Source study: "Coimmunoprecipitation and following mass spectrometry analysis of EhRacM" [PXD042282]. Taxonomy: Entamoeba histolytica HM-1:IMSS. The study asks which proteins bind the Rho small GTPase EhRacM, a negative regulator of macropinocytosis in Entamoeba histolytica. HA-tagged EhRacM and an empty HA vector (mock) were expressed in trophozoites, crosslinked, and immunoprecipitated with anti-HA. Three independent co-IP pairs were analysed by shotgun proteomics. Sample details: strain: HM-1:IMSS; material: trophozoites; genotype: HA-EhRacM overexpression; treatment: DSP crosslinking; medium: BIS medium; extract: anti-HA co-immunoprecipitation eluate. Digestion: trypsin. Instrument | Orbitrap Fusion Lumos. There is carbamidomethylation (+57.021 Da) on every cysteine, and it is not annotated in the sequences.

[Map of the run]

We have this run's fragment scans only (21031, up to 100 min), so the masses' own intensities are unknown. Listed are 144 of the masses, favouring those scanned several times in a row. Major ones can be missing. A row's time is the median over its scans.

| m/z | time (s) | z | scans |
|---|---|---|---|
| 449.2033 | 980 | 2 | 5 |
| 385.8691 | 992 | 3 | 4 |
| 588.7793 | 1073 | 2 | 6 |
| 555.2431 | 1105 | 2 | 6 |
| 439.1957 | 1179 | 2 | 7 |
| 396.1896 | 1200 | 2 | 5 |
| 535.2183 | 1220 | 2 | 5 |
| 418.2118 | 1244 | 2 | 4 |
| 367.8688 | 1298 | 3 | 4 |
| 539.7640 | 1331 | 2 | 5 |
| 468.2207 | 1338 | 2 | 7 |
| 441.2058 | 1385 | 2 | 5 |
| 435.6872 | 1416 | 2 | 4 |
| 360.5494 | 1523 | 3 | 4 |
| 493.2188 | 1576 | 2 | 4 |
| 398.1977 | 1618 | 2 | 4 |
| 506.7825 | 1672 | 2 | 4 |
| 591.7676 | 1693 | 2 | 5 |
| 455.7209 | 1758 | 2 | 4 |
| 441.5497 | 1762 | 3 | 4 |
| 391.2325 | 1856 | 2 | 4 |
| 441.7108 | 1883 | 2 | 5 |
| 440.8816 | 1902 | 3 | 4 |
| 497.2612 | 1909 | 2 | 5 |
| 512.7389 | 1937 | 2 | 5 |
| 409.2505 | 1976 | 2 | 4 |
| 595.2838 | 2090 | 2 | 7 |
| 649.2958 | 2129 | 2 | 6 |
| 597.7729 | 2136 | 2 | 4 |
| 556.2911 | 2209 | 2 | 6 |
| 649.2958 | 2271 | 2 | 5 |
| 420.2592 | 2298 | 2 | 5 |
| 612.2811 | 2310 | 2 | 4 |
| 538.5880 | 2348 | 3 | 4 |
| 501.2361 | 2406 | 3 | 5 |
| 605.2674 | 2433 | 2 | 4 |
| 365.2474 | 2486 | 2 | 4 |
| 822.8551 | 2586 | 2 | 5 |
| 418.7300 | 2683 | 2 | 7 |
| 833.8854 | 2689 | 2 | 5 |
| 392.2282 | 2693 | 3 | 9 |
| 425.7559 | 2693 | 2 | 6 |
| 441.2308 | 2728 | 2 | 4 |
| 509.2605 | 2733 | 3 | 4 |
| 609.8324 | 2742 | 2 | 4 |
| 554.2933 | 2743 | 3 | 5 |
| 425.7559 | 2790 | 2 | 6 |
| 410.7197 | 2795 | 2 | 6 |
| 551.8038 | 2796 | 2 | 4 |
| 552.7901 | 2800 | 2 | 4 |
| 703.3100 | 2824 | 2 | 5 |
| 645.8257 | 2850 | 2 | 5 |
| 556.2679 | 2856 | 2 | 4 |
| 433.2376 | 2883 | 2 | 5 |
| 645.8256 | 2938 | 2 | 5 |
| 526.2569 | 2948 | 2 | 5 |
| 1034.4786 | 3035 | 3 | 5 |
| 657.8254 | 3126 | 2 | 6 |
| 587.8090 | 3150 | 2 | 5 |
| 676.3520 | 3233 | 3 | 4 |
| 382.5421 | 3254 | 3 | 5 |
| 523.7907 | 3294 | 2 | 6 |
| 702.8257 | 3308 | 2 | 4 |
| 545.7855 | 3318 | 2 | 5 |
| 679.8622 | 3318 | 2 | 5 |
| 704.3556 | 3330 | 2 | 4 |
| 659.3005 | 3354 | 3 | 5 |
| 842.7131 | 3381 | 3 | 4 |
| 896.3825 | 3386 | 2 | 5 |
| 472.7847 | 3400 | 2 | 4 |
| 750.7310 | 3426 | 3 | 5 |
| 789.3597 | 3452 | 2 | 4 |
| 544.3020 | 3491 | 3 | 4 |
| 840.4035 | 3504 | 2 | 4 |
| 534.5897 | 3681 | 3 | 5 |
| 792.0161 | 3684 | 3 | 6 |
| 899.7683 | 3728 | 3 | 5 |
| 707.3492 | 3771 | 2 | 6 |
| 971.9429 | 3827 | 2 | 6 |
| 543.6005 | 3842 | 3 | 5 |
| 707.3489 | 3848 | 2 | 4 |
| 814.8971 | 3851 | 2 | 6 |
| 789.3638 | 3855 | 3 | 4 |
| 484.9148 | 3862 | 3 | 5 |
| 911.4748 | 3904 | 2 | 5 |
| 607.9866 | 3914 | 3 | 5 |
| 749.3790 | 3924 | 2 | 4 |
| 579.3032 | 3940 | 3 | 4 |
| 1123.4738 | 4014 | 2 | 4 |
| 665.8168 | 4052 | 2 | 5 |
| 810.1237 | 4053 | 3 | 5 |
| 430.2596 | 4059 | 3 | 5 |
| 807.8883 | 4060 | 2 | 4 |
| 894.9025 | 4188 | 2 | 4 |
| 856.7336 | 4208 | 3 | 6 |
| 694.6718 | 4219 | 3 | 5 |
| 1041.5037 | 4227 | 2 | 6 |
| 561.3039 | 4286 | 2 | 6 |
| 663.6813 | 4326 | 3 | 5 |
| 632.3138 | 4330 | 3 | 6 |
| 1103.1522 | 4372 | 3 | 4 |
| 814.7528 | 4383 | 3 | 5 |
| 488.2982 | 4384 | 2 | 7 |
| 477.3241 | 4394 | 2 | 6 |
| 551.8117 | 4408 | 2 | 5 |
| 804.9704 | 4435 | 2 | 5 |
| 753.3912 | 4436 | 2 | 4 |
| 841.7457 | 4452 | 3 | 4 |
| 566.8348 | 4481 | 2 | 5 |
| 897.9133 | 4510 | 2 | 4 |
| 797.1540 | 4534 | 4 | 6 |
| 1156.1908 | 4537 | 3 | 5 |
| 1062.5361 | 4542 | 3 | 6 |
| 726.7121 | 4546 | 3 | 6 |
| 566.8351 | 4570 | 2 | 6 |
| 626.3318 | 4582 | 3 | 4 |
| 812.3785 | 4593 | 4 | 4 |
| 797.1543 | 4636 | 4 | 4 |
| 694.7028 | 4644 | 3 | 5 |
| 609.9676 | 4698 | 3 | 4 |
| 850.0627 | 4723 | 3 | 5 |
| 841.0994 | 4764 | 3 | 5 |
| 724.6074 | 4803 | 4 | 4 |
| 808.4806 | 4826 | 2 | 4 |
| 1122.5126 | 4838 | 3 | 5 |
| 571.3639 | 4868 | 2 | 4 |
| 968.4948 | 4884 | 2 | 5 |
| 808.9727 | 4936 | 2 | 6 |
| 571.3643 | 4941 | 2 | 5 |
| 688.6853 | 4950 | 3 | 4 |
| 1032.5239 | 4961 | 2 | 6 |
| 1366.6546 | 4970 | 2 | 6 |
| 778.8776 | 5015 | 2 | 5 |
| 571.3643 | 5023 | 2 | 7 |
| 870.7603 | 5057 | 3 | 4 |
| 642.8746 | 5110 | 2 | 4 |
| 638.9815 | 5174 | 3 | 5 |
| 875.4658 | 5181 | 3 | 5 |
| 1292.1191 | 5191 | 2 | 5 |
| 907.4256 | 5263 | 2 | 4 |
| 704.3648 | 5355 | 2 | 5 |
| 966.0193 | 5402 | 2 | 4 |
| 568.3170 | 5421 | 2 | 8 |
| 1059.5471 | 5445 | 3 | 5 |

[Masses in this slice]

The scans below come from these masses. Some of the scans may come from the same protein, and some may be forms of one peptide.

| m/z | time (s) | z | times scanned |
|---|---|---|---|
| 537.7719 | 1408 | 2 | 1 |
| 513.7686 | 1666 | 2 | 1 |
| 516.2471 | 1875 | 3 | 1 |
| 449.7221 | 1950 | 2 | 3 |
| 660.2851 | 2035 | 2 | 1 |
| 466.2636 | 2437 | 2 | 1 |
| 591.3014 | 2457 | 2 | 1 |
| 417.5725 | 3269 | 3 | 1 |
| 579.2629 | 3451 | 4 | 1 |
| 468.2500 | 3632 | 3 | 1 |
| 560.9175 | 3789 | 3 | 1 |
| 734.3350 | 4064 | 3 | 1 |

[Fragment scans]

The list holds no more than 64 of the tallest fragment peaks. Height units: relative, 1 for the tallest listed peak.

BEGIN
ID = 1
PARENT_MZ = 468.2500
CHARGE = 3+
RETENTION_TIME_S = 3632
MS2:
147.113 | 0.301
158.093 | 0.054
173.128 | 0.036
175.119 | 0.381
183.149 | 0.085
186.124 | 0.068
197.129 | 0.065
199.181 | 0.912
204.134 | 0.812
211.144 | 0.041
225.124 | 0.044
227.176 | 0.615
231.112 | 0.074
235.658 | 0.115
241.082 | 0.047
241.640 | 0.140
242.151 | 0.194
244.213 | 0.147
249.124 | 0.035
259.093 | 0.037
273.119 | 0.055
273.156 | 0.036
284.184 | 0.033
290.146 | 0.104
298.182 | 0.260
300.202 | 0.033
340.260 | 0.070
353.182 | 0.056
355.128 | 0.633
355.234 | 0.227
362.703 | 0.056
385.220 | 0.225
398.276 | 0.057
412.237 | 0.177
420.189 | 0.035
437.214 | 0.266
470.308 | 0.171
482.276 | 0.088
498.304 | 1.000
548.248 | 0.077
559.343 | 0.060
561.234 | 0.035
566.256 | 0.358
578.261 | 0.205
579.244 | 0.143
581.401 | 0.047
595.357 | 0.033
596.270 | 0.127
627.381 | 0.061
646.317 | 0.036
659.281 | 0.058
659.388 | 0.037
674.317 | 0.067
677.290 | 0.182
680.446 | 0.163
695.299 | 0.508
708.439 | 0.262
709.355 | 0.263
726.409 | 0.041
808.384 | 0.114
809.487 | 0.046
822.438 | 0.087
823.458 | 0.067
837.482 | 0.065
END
Fragment annotation: y(1) +R 175.12 | y(2) +D 290.15 | y(3) +F 437.21 | y(4) +E 566.26 | y(5) +E 695.30 | y(6) +L 808.38 | b(3) +LRD 385.22 | b(4) +I 498.30 | b(5) +P 595.36 | b(5)++ 298.18 | b(6) +L 708.44 | b(7) +E 837.48 | y(1)-NH3 158.09 | y(2)-NH3 273.12 | y(3)-NH3 420.19 | y(4)-H2O 548.25 | y(5)-H2O 677.29 | a(4) 470.31 | a(6) 680.45 | a(7) 809.49 | internal RDIP 482.28
Potential peptides:
1. LRDIPLEEFDR (confidence 99%)
Source protein: Alpha-amylase family protein (EHI_023360, C4LUP7)

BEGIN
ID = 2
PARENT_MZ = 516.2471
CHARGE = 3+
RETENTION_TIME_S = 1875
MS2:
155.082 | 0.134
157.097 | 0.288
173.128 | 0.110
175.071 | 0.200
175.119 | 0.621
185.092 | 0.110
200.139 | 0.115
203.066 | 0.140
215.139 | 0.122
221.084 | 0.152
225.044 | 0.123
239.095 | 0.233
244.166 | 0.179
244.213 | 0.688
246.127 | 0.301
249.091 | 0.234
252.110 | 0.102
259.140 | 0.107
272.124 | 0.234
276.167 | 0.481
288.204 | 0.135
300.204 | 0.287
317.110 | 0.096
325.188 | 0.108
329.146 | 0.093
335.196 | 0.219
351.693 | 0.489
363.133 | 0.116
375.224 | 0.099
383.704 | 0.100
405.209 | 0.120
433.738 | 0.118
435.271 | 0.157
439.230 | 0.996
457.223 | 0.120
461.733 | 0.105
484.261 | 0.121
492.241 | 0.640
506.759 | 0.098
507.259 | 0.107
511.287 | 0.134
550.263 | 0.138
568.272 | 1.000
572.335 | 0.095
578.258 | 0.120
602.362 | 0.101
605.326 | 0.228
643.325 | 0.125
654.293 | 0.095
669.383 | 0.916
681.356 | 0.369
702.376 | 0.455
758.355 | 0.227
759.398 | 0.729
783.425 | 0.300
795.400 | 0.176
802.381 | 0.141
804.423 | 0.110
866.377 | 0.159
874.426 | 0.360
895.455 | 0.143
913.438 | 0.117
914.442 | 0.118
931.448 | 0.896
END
Fragment annotation: y(1) +R 175.12 | y(2) +T 276.17 | y(3) +Y 439.23 | y(4) +E 568.27 | y(5) +I 681.36 | y(6) +N 795.40 | b(7) 866.38 | y(2)-NH3 259.14 | y(4)-H2O 550.26 | b(7)-CH4SO 802.38
Potential peptides:
1. VKEM(+15.99)M(+15.99)TNIEYTR (confidence 99%)
Source protein: Alpha-amylase family protein (EHI_023360, C4LUP7)
Probable second peptide in the scan: M(+15.99)TNPHFIR, charge 2, m/z 516.26; its peaks: b(2) 249.09 | y(2) 288.20 | b(3) 363.13 | y(3) 435.27 | y(4) 572.34 | y(5) 669.38 | y(6) 783.43

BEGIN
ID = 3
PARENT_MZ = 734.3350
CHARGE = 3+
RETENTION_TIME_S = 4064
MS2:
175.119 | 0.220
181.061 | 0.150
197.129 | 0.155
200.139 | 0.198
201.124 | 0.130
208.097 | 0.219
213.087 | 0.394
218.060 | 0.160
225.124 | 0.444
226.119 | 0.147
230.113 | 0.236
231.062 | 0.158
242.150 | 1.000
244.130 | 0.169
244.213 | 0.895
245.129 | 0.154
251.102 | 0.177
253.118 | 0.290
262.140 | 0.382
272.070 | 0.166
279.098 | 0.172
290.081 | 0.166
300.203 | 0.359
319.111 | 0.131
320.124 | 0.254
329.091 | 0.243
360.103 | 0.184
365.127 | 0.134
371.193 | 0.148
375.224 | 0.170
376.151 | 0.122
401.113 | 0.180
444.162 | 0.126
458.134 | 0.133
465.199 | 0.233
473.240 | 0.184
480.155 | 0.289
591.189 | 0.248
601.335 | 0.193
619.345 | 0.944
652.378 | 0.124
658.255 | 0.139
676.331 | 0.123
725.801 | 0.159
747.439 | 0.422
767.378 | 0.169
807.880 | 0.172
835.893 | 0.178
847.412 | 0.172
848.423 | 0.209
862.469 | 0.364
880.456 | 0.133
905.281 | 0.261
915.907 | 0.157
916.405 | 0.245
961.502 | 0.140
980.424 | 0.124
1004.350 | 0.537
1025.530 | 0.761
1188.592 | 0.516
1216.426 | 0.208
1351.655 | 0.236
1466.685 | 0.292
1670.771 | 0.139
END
Fragment annotation: y(2) +DK 262.14 | y(3) +L 375.22 | y(5) +PF 619.35 | y(6) +K 747.44 | y(7) +D 862.47 | y(8) +Y 1025.53 | y(9) +Y 1188.59 | y(10) +Y 1351.66 | y(10)++ 676.33 | y(11) +D 1466.69 | y(13) +GF 1670.77 | y(13)++ 835.89 | y(14)++ +C 915.91 | y(15)++ +E 980.42 | b(2) +LQ 242.15 | b(3) +E 371.19 | y(2)-H2O 244.13 | y(5)-H2O 601.34 | b(2)-NH3 225.12 | internal CG 218.06 | internal PF 245.13 | internal DY-CO 251.10 | internal EC-H2O 272.07 | internal DY 279.10 | internal EC 290.08 | internal GFD 320.12 | internal CGF 365.13 | internal PFLD 473.24 | internal CGFD 480.16 | y(14)++ 13C 916.41
Potential peptides:
1. LQECGFDYYYDKPFLDK (confidence 99%)
Source protein: Alpha-amylase family protein (EHI_023360, C4LUP7)

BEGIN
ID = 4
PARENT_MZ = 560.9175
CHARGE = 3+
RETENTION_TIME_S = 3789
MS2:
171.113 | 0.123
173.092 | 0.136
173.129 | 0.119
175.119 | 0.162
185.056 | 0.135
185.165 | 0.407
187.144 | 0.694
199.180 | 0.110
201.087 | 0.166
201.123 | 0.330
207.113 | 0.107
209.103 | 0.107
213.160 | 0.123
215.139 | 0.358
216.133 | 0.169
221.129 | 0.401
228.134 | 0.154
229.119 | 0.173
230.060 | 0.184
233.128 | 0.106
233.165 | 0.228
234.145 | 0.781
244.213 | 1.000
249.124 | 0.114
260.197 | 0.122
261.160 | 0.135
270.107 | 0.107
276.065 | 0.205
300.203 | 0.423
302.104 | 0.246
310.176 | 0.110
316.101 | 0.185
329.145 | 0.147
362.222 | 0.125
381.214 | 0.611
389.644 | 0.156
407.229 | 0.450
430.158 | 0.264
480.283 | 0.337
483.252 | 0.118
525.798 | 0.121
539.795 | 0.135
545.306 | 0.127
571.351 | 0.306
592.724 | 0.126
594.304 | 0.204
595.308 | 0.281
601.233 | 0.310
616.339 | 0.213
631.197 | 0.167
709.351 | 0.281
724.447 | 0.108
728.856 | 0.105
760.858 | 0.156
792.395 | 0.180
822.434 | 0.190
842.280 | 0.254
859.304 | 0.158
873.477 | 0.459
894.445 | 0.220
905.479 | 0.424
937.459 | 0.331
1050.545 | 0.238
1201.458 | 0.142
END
Fragment annotation: y(2) +SK 234.15 | y(3) +F 381.21 | y(4) +V 480.28 | y(5) +D 595.31 | y(6) +N 709.35 | y(7) +L 822.43 | y(8) +D 937.46 | y(9) +L 1050.55 | y(10)++ +H 594.30 | y(13)++ +DM(+15.99)A 760.86 | b(2) +CD 276.07 | b(5) +M(+15.99)AH 631.20 | b(5)++ 316.10 | b(7) +LD 859.30 | b(7)++ 430.16 | b(10) +LND 1201.46 | b(10)++ 601.23 | y(2)-H2O 216.13 | y(13)-CH4SO++ 728.86 | b(10)-NH3++ 592.72 | internal NDV 329.15
Potential peptides:
1. CDM(+15.99)AHLDLNDVFSK (confidence 99%)
Source protein: Alpha-amylase family protein (EHI_023360, C4LUP7)

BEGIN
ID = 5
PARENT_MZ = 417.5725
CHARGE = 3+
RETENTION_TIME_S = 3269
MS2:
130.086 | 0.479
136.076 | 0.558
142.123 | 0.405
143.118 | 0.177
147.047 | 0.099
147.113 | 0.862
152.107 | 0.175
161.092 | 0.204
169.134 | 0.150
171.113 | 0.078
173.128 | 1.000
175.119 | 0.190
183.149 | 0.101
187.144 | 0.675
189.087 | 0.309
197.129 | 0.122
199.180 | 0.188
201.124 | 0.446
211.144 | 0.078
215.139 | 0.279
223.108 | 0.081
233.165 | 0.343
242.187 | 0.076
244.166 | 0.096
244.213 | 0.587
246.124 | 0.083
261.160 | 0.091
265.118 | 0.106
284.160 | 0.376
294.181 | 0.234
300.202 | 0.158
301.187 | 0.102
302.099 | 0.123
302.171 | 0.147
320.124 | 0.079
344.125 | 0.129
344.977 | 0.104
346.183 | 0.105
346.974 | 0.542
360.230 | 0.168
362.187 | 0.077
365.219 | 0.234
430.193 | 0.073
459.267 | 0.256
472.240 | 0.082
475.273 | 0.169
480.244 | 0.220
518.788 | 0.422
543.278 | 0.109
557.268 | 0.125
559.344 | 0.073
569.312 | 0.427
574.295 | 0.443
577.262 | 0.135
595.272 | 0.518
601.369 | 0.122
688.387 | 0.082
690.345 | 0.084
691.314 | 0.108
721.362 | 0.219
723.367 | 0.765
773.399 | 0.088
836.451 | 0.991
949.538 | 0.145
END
Fragment annotation: y(1) +K 147.11 | y(2) +F 294.18 | y(3) +A 365.22 | y(4) +D 480.24 | y(5) +D 595.27 | y(6) +K 723.37 | y(6)++ 362.19 | y(7) +L 836.45 | y(8) +I 949.54 | y(8)++ 475.27 | y(9)++ +S 518.79 | y(10)++ +T 569.31 | b(2) +LT 215.14 | b(3) +S 302.17 | y(1)-NH3 130.09 | y(5)-H2O 577.26 | b(2)-H2O 197.13 | b(3)-H2O 284.16 | a(2) 187.14 | internal TS-CO 161.09 | internal SI-CO 173.13 | internal TS 189.09 | internal SI 201.12 | internal LK 242.19 | internal DDA 302.10 | internal KDDA 430.19 | internal LKDD 472.24
Potential peptides:
1. LTSILKDDAFK (confidence 99%)
Source protein: Alpha-amylase family protein (EHI_023360, C4LUP7)

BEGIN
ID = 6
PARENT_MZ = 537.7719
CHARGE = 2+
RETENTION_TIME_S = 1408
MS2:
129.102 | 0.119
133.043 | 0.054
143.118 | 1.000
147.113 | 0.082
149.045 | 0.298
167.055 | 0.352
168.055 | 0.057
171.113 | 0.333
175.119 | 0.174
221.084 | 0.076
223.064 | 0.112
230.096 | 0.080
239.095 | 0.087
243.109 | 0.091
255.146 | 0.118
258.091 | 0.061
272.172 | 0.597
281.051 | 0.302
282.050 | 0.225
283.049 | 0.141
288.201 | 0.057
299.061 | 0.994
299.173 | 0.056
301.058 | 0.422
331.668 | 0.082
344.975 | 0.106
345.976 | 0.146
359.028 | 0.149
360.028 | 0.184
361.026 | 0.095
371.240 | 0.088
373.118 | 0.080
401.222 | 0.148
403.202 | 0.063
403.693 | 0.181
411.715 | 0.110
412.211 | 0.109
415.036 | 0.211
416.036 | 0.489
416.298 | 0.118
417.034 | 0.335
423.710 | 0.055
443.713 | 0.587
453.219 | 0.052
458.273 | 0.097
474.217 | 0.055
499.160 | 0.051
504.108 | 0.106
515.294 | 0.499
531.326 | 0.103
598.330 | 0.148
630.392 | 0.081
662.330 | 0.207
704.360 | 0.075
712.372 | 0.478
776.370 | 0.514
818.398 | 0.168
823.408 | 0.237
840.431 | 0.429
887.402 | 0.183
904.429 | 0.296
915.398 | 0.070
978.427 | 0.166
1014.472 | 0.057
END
Fragment annotation: y(1) +R 175.12 | y(2) +P 272.17 | y(3) +V 371.24 | y(4) +S 458.27 | y(5) +G 515.29 | y(6) +M(+15.99) 662.33 | y(6)++ 331.67 | y(7) +N 776.37 | y(8) +Q 904.43 | b(2) +AV 171.11 | b(3) +Q 299.17 | y(2)-NH3 255.15 | y(6)-CH4SO 598.33 | y(7)-CH4SO 712.37 | y(8)-CH4SO 840.43 | y(8)-NH3 887.40 | y(8)-H2O++ 443.71 | a(2) 143.12
Potential peptides:
1. AVQNM(+15.99)GSVPR (confidence 99%)
Source protein: Alpha-amylase family protein (EHI_023360, C4LUP7)

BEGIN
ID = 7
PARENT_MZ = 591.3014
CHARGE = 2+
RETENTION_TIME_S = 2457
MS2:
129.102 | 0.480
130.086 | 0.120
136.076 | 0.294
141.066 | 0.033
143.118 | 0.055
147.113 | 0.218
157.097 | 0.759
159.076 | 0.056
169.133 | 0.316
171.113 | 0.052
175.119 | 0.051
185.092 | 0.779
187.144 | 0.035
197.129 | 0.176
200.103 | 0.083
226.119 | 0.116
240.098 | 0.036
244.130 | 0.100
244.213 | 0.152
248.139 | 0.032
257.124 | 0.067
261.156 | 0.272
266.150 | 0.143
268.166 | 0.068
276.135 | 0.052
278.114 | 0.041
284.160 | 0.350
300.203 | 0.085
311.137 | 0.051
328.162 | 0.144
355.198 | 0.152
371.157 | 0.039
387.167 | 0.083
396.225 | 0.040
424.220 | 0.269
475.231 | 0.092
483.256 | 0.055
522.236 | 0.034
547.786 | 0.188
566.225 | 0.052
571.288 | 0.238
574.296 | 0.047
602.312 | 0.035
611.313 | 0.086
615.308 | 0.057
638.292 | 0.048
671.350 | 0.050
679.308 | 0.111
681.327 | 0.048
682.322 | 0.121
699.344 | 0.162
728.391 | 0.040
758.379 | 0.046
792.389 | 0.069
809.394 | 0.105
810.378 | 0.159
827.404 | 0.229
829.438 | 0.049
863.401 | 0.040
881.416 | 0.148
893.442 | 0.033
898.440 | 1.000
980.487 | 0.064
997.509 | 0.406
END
Fragment annotation: y(1) +K 147.11 | y(2) +N 261.16 | y(3) +Y 424.22 | y(4) +F 571.29 | y(5) +Q 699.34 | y(6) +Q 827.40 | y(7) +A 898.44 | y(8) +V 997.51 | y(9)++ +P 547.79 | b(2) +SP 185.09 | b(3) +V 284.16 | b(4) +A 355.20 | b(5) +Q 483.26 | b(6) +Q 611.31 | b(7) +F 758.38 | y(1)-H2O 129.10 | y(1)-NH3 130.09 | y(2)-NH3 244.13 | y(5)-NH3 682.32 | y(6)-NH3 810.38 | y(7)-NH3 881.42 | y(8)-NH3 980.49 | b(3)-H2O 266.15 | a(2) 157.10 | internal VA-CO 143.12 | internal PV-CO 169.13 | internal VA 171.11 | internal PV 197.13 | internal AQ 200.10 | internal QF-CO 248.14 | internal QQ 257.12 | internal PVA 268.17 | internal QF 276.14 | internal YN 278.11 | internal FY 311.14 | internal AQQ 328.16 | internal PVAQ 396.23 | internal AQQF 475.23 | internal PVAQQF 671.35 | imm. Y 136.08
Potential peptides:
1. SPVAQQFYNK (confidence 99%)
Source protein: Alpha-amylase family protein (EHI_023360, C4LUP7)

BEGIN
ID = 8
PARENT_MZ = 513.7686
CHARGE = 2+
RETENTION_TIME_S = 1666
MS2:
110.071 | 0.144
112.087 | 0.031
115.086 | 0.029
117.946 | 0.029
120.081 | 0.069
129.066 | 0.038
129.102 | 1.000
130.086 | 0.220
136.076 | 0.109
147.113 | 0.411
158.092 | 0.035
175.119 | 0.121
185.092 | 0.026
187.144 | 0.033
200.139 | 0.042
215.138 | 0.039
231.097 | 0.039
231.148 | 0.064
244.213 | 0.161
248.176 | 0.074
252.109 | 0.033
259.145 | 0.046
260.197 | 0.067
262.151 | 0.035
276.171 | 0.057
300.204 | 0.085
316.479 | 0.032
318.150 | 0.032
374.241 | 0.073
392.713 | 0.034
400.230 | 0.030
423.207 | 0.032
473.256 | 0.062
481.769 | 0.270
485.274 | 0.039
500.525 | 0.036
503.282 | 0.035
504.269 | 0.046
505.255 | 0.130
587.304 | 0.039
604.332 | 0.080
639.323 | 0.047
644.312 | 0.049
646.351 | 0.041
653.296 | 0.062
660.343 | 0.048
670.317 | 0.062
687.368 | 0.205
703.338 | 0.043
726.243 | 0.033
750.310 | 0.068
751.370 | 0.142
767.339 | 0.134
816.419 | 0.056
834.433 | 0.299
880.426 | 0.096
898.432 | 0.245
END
Fragment annotation: y(1) +K 147.11 | y(2) +L 260.20 | y(3) +N 374.24 | y(4) +E 503.28 | y(5) +T 604.33 | y(6) +M(+15.99) 751.37 | y(7) +F 898.43 | b(2) +KF 276.17 | b(3) +M(+15.99) 423.21 | b(5) +TE 653.30 | b(6) +N 767.34 | b(7) +L 880.43 | y(1)-H2O 129.10 | y(1)-NH3 130.09 | y(4)-H2O 485.27 | y(5)-NH3 587.30 | y(6)-CH4SO 687.37 | y(7)-CH4SO 834.43 | b(2)-NH3 259.15 | b(5)-H2O++ 318.15 | b(6)-CH4SO 703.34 | b(6)-NH3 750.31 | a(2) 248.18 | parent-CH4SO++ 481.77 | parent-NH3++ 505.26 | imm. F 120.08
Potential peptides:
1. KFM(+15.99)TENLK (confidence 99%)
Source protein: Alpha-amylase family protein (EHI_023360, C4LUP7)

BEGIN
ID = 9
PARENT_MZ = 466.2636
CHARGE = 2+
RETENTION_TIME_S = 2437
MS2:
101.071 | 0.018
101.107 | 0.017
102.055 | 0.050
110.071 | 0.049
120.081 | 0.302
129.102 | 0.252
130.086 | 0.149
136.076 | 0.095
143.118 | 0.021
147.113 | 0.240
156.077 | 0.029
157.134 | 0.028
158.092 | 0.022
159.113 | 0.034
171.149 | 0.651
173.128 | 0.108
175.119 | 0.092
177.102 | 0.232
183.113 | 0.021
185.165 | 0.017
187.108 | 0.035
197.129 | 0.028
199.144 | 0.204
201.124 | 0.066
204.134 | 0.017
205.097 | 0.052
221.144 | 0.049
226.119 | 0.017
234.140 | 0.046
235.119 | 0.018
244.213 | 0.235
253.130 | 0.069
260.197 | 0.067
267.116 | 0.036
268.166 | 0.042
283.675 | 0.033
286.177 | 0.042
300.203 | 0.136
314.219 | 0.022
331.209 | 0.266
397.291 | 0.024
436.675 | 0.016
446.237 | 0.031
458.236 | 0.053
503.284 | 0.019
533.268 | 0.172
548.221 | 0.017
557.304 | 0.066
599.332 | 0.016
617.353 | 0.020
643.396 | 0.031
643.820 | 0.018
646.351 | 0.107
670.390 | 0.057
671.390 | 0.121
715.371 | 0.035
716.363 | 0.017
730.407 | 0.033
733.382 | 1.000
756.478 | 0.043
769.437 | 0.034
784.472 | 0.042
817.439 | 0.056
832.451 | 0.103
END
Fragment annotation: y(1) +R 175.12 | y(3) +GV 331.21 | y(4) +D 446.24 | y(5) +S 533.27 | y(6) +L 646.35 | y(7) +S 733.38 | y(8) +V 832.45 | b(2) +VV 199.14 | b(3) +S 286.18 | y(1)-NH3 158.09 | y(7)-H2O 715.37 | y(7)-NH3 716.36 | b(3)-H2O 268.17 | a(2) 171.15 | internal VS-CO 159.11 | internal SL-CO 173.13 | internal SL-H2O 183.11 | internal VS 187.11 | internal SL 201.12
Potential peptides:
1. VVSLSDGVR (confidence 99%)
Source protein: Alpha-amylase family protein (EHI_023360, C4LUP7)

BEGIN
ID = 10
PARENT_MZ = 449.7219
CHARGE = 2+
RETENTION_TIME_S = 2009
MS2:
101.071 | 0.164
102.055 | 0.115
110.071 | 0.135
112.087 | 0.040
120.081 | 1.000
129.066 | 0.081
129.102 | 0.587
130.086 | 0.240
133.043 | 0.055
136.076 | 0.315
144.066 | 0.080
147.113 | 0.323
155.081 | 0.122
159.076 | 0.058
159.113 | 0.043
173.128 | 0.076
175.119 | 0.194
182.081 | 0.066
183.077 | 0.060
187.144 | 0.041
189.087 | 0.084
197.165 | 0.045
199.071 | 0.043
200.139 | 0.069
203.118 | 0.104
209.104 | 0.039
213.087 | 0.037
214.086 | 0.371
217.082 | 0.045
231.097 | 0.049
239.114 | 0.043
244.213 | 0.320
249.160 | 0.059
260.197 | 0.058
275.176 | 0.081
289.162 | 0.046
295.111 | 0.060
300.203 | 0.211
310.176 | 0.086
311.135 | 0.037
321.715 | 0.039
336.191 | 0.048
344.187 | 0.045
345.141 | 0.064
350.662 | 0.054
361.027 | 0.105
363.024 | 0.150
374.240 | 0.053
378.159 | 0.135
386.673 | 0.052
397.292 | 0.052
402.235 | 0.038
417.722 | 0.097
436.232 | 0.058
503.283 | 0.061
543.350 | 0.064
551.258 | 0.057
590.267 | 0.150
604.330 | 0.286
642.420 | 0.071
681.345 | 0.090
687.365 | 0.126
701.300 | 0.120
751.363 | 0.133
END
Compared with scan 8, the neutral mass is about 128.09 Da lighter. Recurring here: that scan's y(1), y(2), y(3), y(4), y(5) and y(6). Moved by the same mass: that scan's b(3) to 295.11 (b(2) here).
Fragment annotation: y(1) +K 147.11 | y(2) +L 260.20 | y(3) +N 374.24 | y(4) +E 503.28 | y(5) +T 604.33 | y(6) +M(+15.99) 751.36 | b(2) +FM(+15.99) 295.11 | y(1)-H2O 129.10 | y(1)-NH3 130.09 | y(6)-CH4SO 687.37 | parent-CH4SO++ 417.72 | internal TEN 345.14 | imm. E 102.06 | imm. F 120.08
Potential peptides:
1. FM(+15.99)TENLK (confidence 99%)
Source protein: Alpha-amylase family protein (EHI_023360, C4LUP7)

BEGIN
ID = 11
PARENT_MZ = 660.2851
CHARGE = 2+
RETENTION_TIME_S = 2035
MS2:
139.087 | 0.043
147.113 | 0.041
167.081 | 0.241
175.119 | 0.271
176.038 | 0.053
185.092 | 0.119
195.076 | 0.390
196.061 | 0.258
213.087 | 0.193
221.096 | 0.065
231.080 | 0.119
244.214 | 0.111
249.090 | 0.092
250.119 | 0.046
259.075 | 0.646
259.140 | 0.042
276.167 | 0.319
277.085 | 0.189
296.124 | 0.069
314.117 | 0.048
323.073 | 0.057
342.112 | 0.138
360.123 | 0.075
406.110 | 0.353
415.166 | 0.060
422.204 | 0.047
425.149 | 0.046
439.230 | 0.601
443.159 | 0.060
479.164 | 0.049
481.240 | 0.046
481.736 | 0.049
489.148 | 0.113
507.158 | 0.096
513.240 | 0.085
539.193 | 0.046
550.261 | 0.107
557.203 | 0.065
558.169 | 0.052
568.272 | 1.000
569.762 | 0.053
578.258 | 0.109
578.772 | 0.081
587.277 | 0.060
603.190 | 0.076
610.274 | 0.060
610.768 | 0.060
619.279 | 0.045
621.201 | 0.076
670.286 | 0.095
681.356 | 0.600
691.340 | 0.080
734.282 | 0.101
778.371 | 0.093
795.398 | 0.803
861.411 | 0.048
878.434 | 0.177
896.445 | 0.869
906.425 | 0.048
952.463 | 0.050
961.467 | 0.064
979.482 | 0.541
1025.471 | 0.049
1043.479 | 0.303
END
Relative to scan 2, this peptide measures about 227.16 Da lighter. Shared peaks include that scan's y(1), y(2), y(3), y(4), y(5) and y(6).
Fragment annotation: y(1) +R 175.12 | y(2) +T 276.17 | y(3) +Y 439.23 | y(4) +E 568.27 | y(5) +I 681.36 | y(6) +N 795.40 | y(7) +T 896.45 | y(8) +M(+15.99) 1043.48 | b(2) +EM(+15.99) 277.09 | y(2)-NH3 259.14 | y(3)-NH3 422.20 | y(4)-H2O 550.26 | y(6)-NH3 778.37 | y(7)-H2O 878.43 | y(8)-CH4SO 979.48 | y(8)-H2O 1025.47 | y(8)-H2O++ 513.24 | b(2)-CH4SO 213.09 | b(2)-H2O 259.08 | b(3)-CH4SO 360.12 | b(3)-H2O 406.11 | b(4)-H2O 507.16 | b(5)-H2O 621.20 | b(6)-H2O 734.28 | a(2) 249.09
Potential peptides:
1. EM(+15.99)M(+15.99)TNIEYTR (confidence 99%)
Source protein: Alpha-amylase family protein (EHI_023360, C4LUP7)

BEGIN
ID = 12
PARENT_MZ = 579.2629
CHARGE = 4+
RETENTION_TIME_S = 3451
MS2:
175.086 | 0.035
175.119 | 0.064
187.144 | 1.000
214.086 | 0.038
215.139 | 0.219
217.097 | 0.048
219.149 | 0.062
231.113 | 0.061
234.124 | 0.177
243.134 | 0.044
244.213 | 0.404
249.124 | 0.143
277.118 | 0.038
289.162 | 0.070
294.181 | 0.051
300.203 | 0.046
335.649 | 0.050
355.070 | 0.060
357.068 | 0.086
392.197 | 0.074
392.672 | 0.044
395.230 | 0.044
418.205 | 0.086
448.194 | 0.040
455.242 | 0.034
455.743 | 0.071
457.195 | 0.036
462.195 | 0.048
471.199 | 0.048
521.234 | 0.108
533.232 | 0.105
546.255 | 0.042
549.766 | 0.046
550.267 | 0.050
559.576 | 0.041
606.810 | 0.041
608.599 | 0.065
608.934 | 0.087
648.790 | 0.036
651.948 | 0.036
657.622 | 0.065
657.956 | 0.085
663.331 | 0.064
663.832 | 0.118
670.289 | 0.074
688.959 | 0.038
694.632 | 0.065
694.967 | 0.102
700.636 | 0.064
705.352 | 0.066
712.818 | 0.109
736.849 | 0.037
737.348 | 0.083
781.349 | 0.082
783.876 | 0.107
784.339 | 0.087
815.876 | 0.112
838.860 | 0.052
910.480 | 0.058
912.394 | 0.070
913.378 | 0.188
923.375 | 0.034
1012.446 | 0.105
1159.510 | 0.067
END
Fragment annotation: y(1) +R 175.12 | y(2) +N 289.16 | y(3) +E 418.21 | y(4) +D 533.23 | y(5) +H 670.29 | y(5)++ 335.65 | y(6) +N 784.34 | y(6)++ 392.67 | y(7) +E 913.38 | y(7)++ 457.20 | y(8) +V 1012.45 | y(9) +F 1159.51 | y(10)++ +H 648.79 | y(12)++ +GA 712.82 | y(13)++ +H 781.35 | y(13)+++ 521.23 | y(14)++ +D 838.86 | y(14)+++ 559.58 | y(15)++ +F 912.39 | y(15)+++ 608.60 | y(16)+++ +F 657.62 | y(17)+++ +E 700.64 | b(2) +TL 215.14 | a(2) 187.14 | internal LE 243.13 | internal EF-CO 249.12 | internal EF 277.12 | internal AHFV 455.24 | y(15)+++ 13C 608.93 | y(16)+++ 13C 657.96
Potential peptides:
1. TLEFFDHGAHFVENHDENR (confidence 99%)
Source protein: Alpha-amylase family protein (EHI_023360, C4LUP7)

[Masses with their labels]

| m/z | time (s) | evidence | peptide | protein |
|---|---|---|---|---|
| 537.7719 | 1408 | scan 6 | AVQNM(+15.99)GSVPR | Alpha-amylase family protein (C4LUP7) |
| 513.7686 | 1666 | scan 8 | KFM(+15.99)TENLK | Alpha-amylase family protein (C4LUP7) |
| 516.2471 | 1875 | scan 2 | VKEM(+15.99)M(+15.99)TNIEYTR | Alpha-amylase family protein (C4LUP7) |
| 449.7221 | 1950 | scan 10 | FM(+15.99)TENLK | Alpha-amylase family protein (C4LUP7) |
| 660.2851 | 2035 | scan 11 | EM(+15.99)M(+15.99)TNIEYTR | Alpha-amylase family protein (C4LUP7) |
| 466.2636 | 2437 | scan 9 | VVSLSDGVR | Alpha-amylase family protein (C4LUP7) |
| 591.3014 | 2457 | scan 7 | SPVAQQFYNK | Alpha-amylase family protein (C4LUP7) |
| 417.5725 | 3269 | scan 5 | LTSILKDDAFK | Alpha-amylase family protein (C4LUP7) |
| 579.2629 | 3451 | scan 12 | TLEFFDHGAHFVENHDENR | Alpha-amylase family protein (C4LUP7) |
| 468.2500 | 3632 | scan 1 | LRDIPLEEFDR | Alpha-amylase family protein (C4LUP7) |
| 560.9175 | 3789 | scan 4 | CDM(+15.99)AHLDLNDVFSK | Alpha-amylase family protein (C4LUP7) |
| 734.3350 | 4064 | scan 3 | LQECGFDYYYDKPFLDK | Alpha-amylase family protein (C4LUP7) |

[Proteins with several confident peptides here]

- Scans 1, 2, 3, 4, 5, 6, 7, 8, 9, 10, 11 and 12: 12 peptides of Alpha-amylase family protein (EHI_023360, C4LUP7). These scans cover residues 43-53, 201-208, 210-232, 280-296, 312-340, 382-402 and 459-470 of its 496 residues.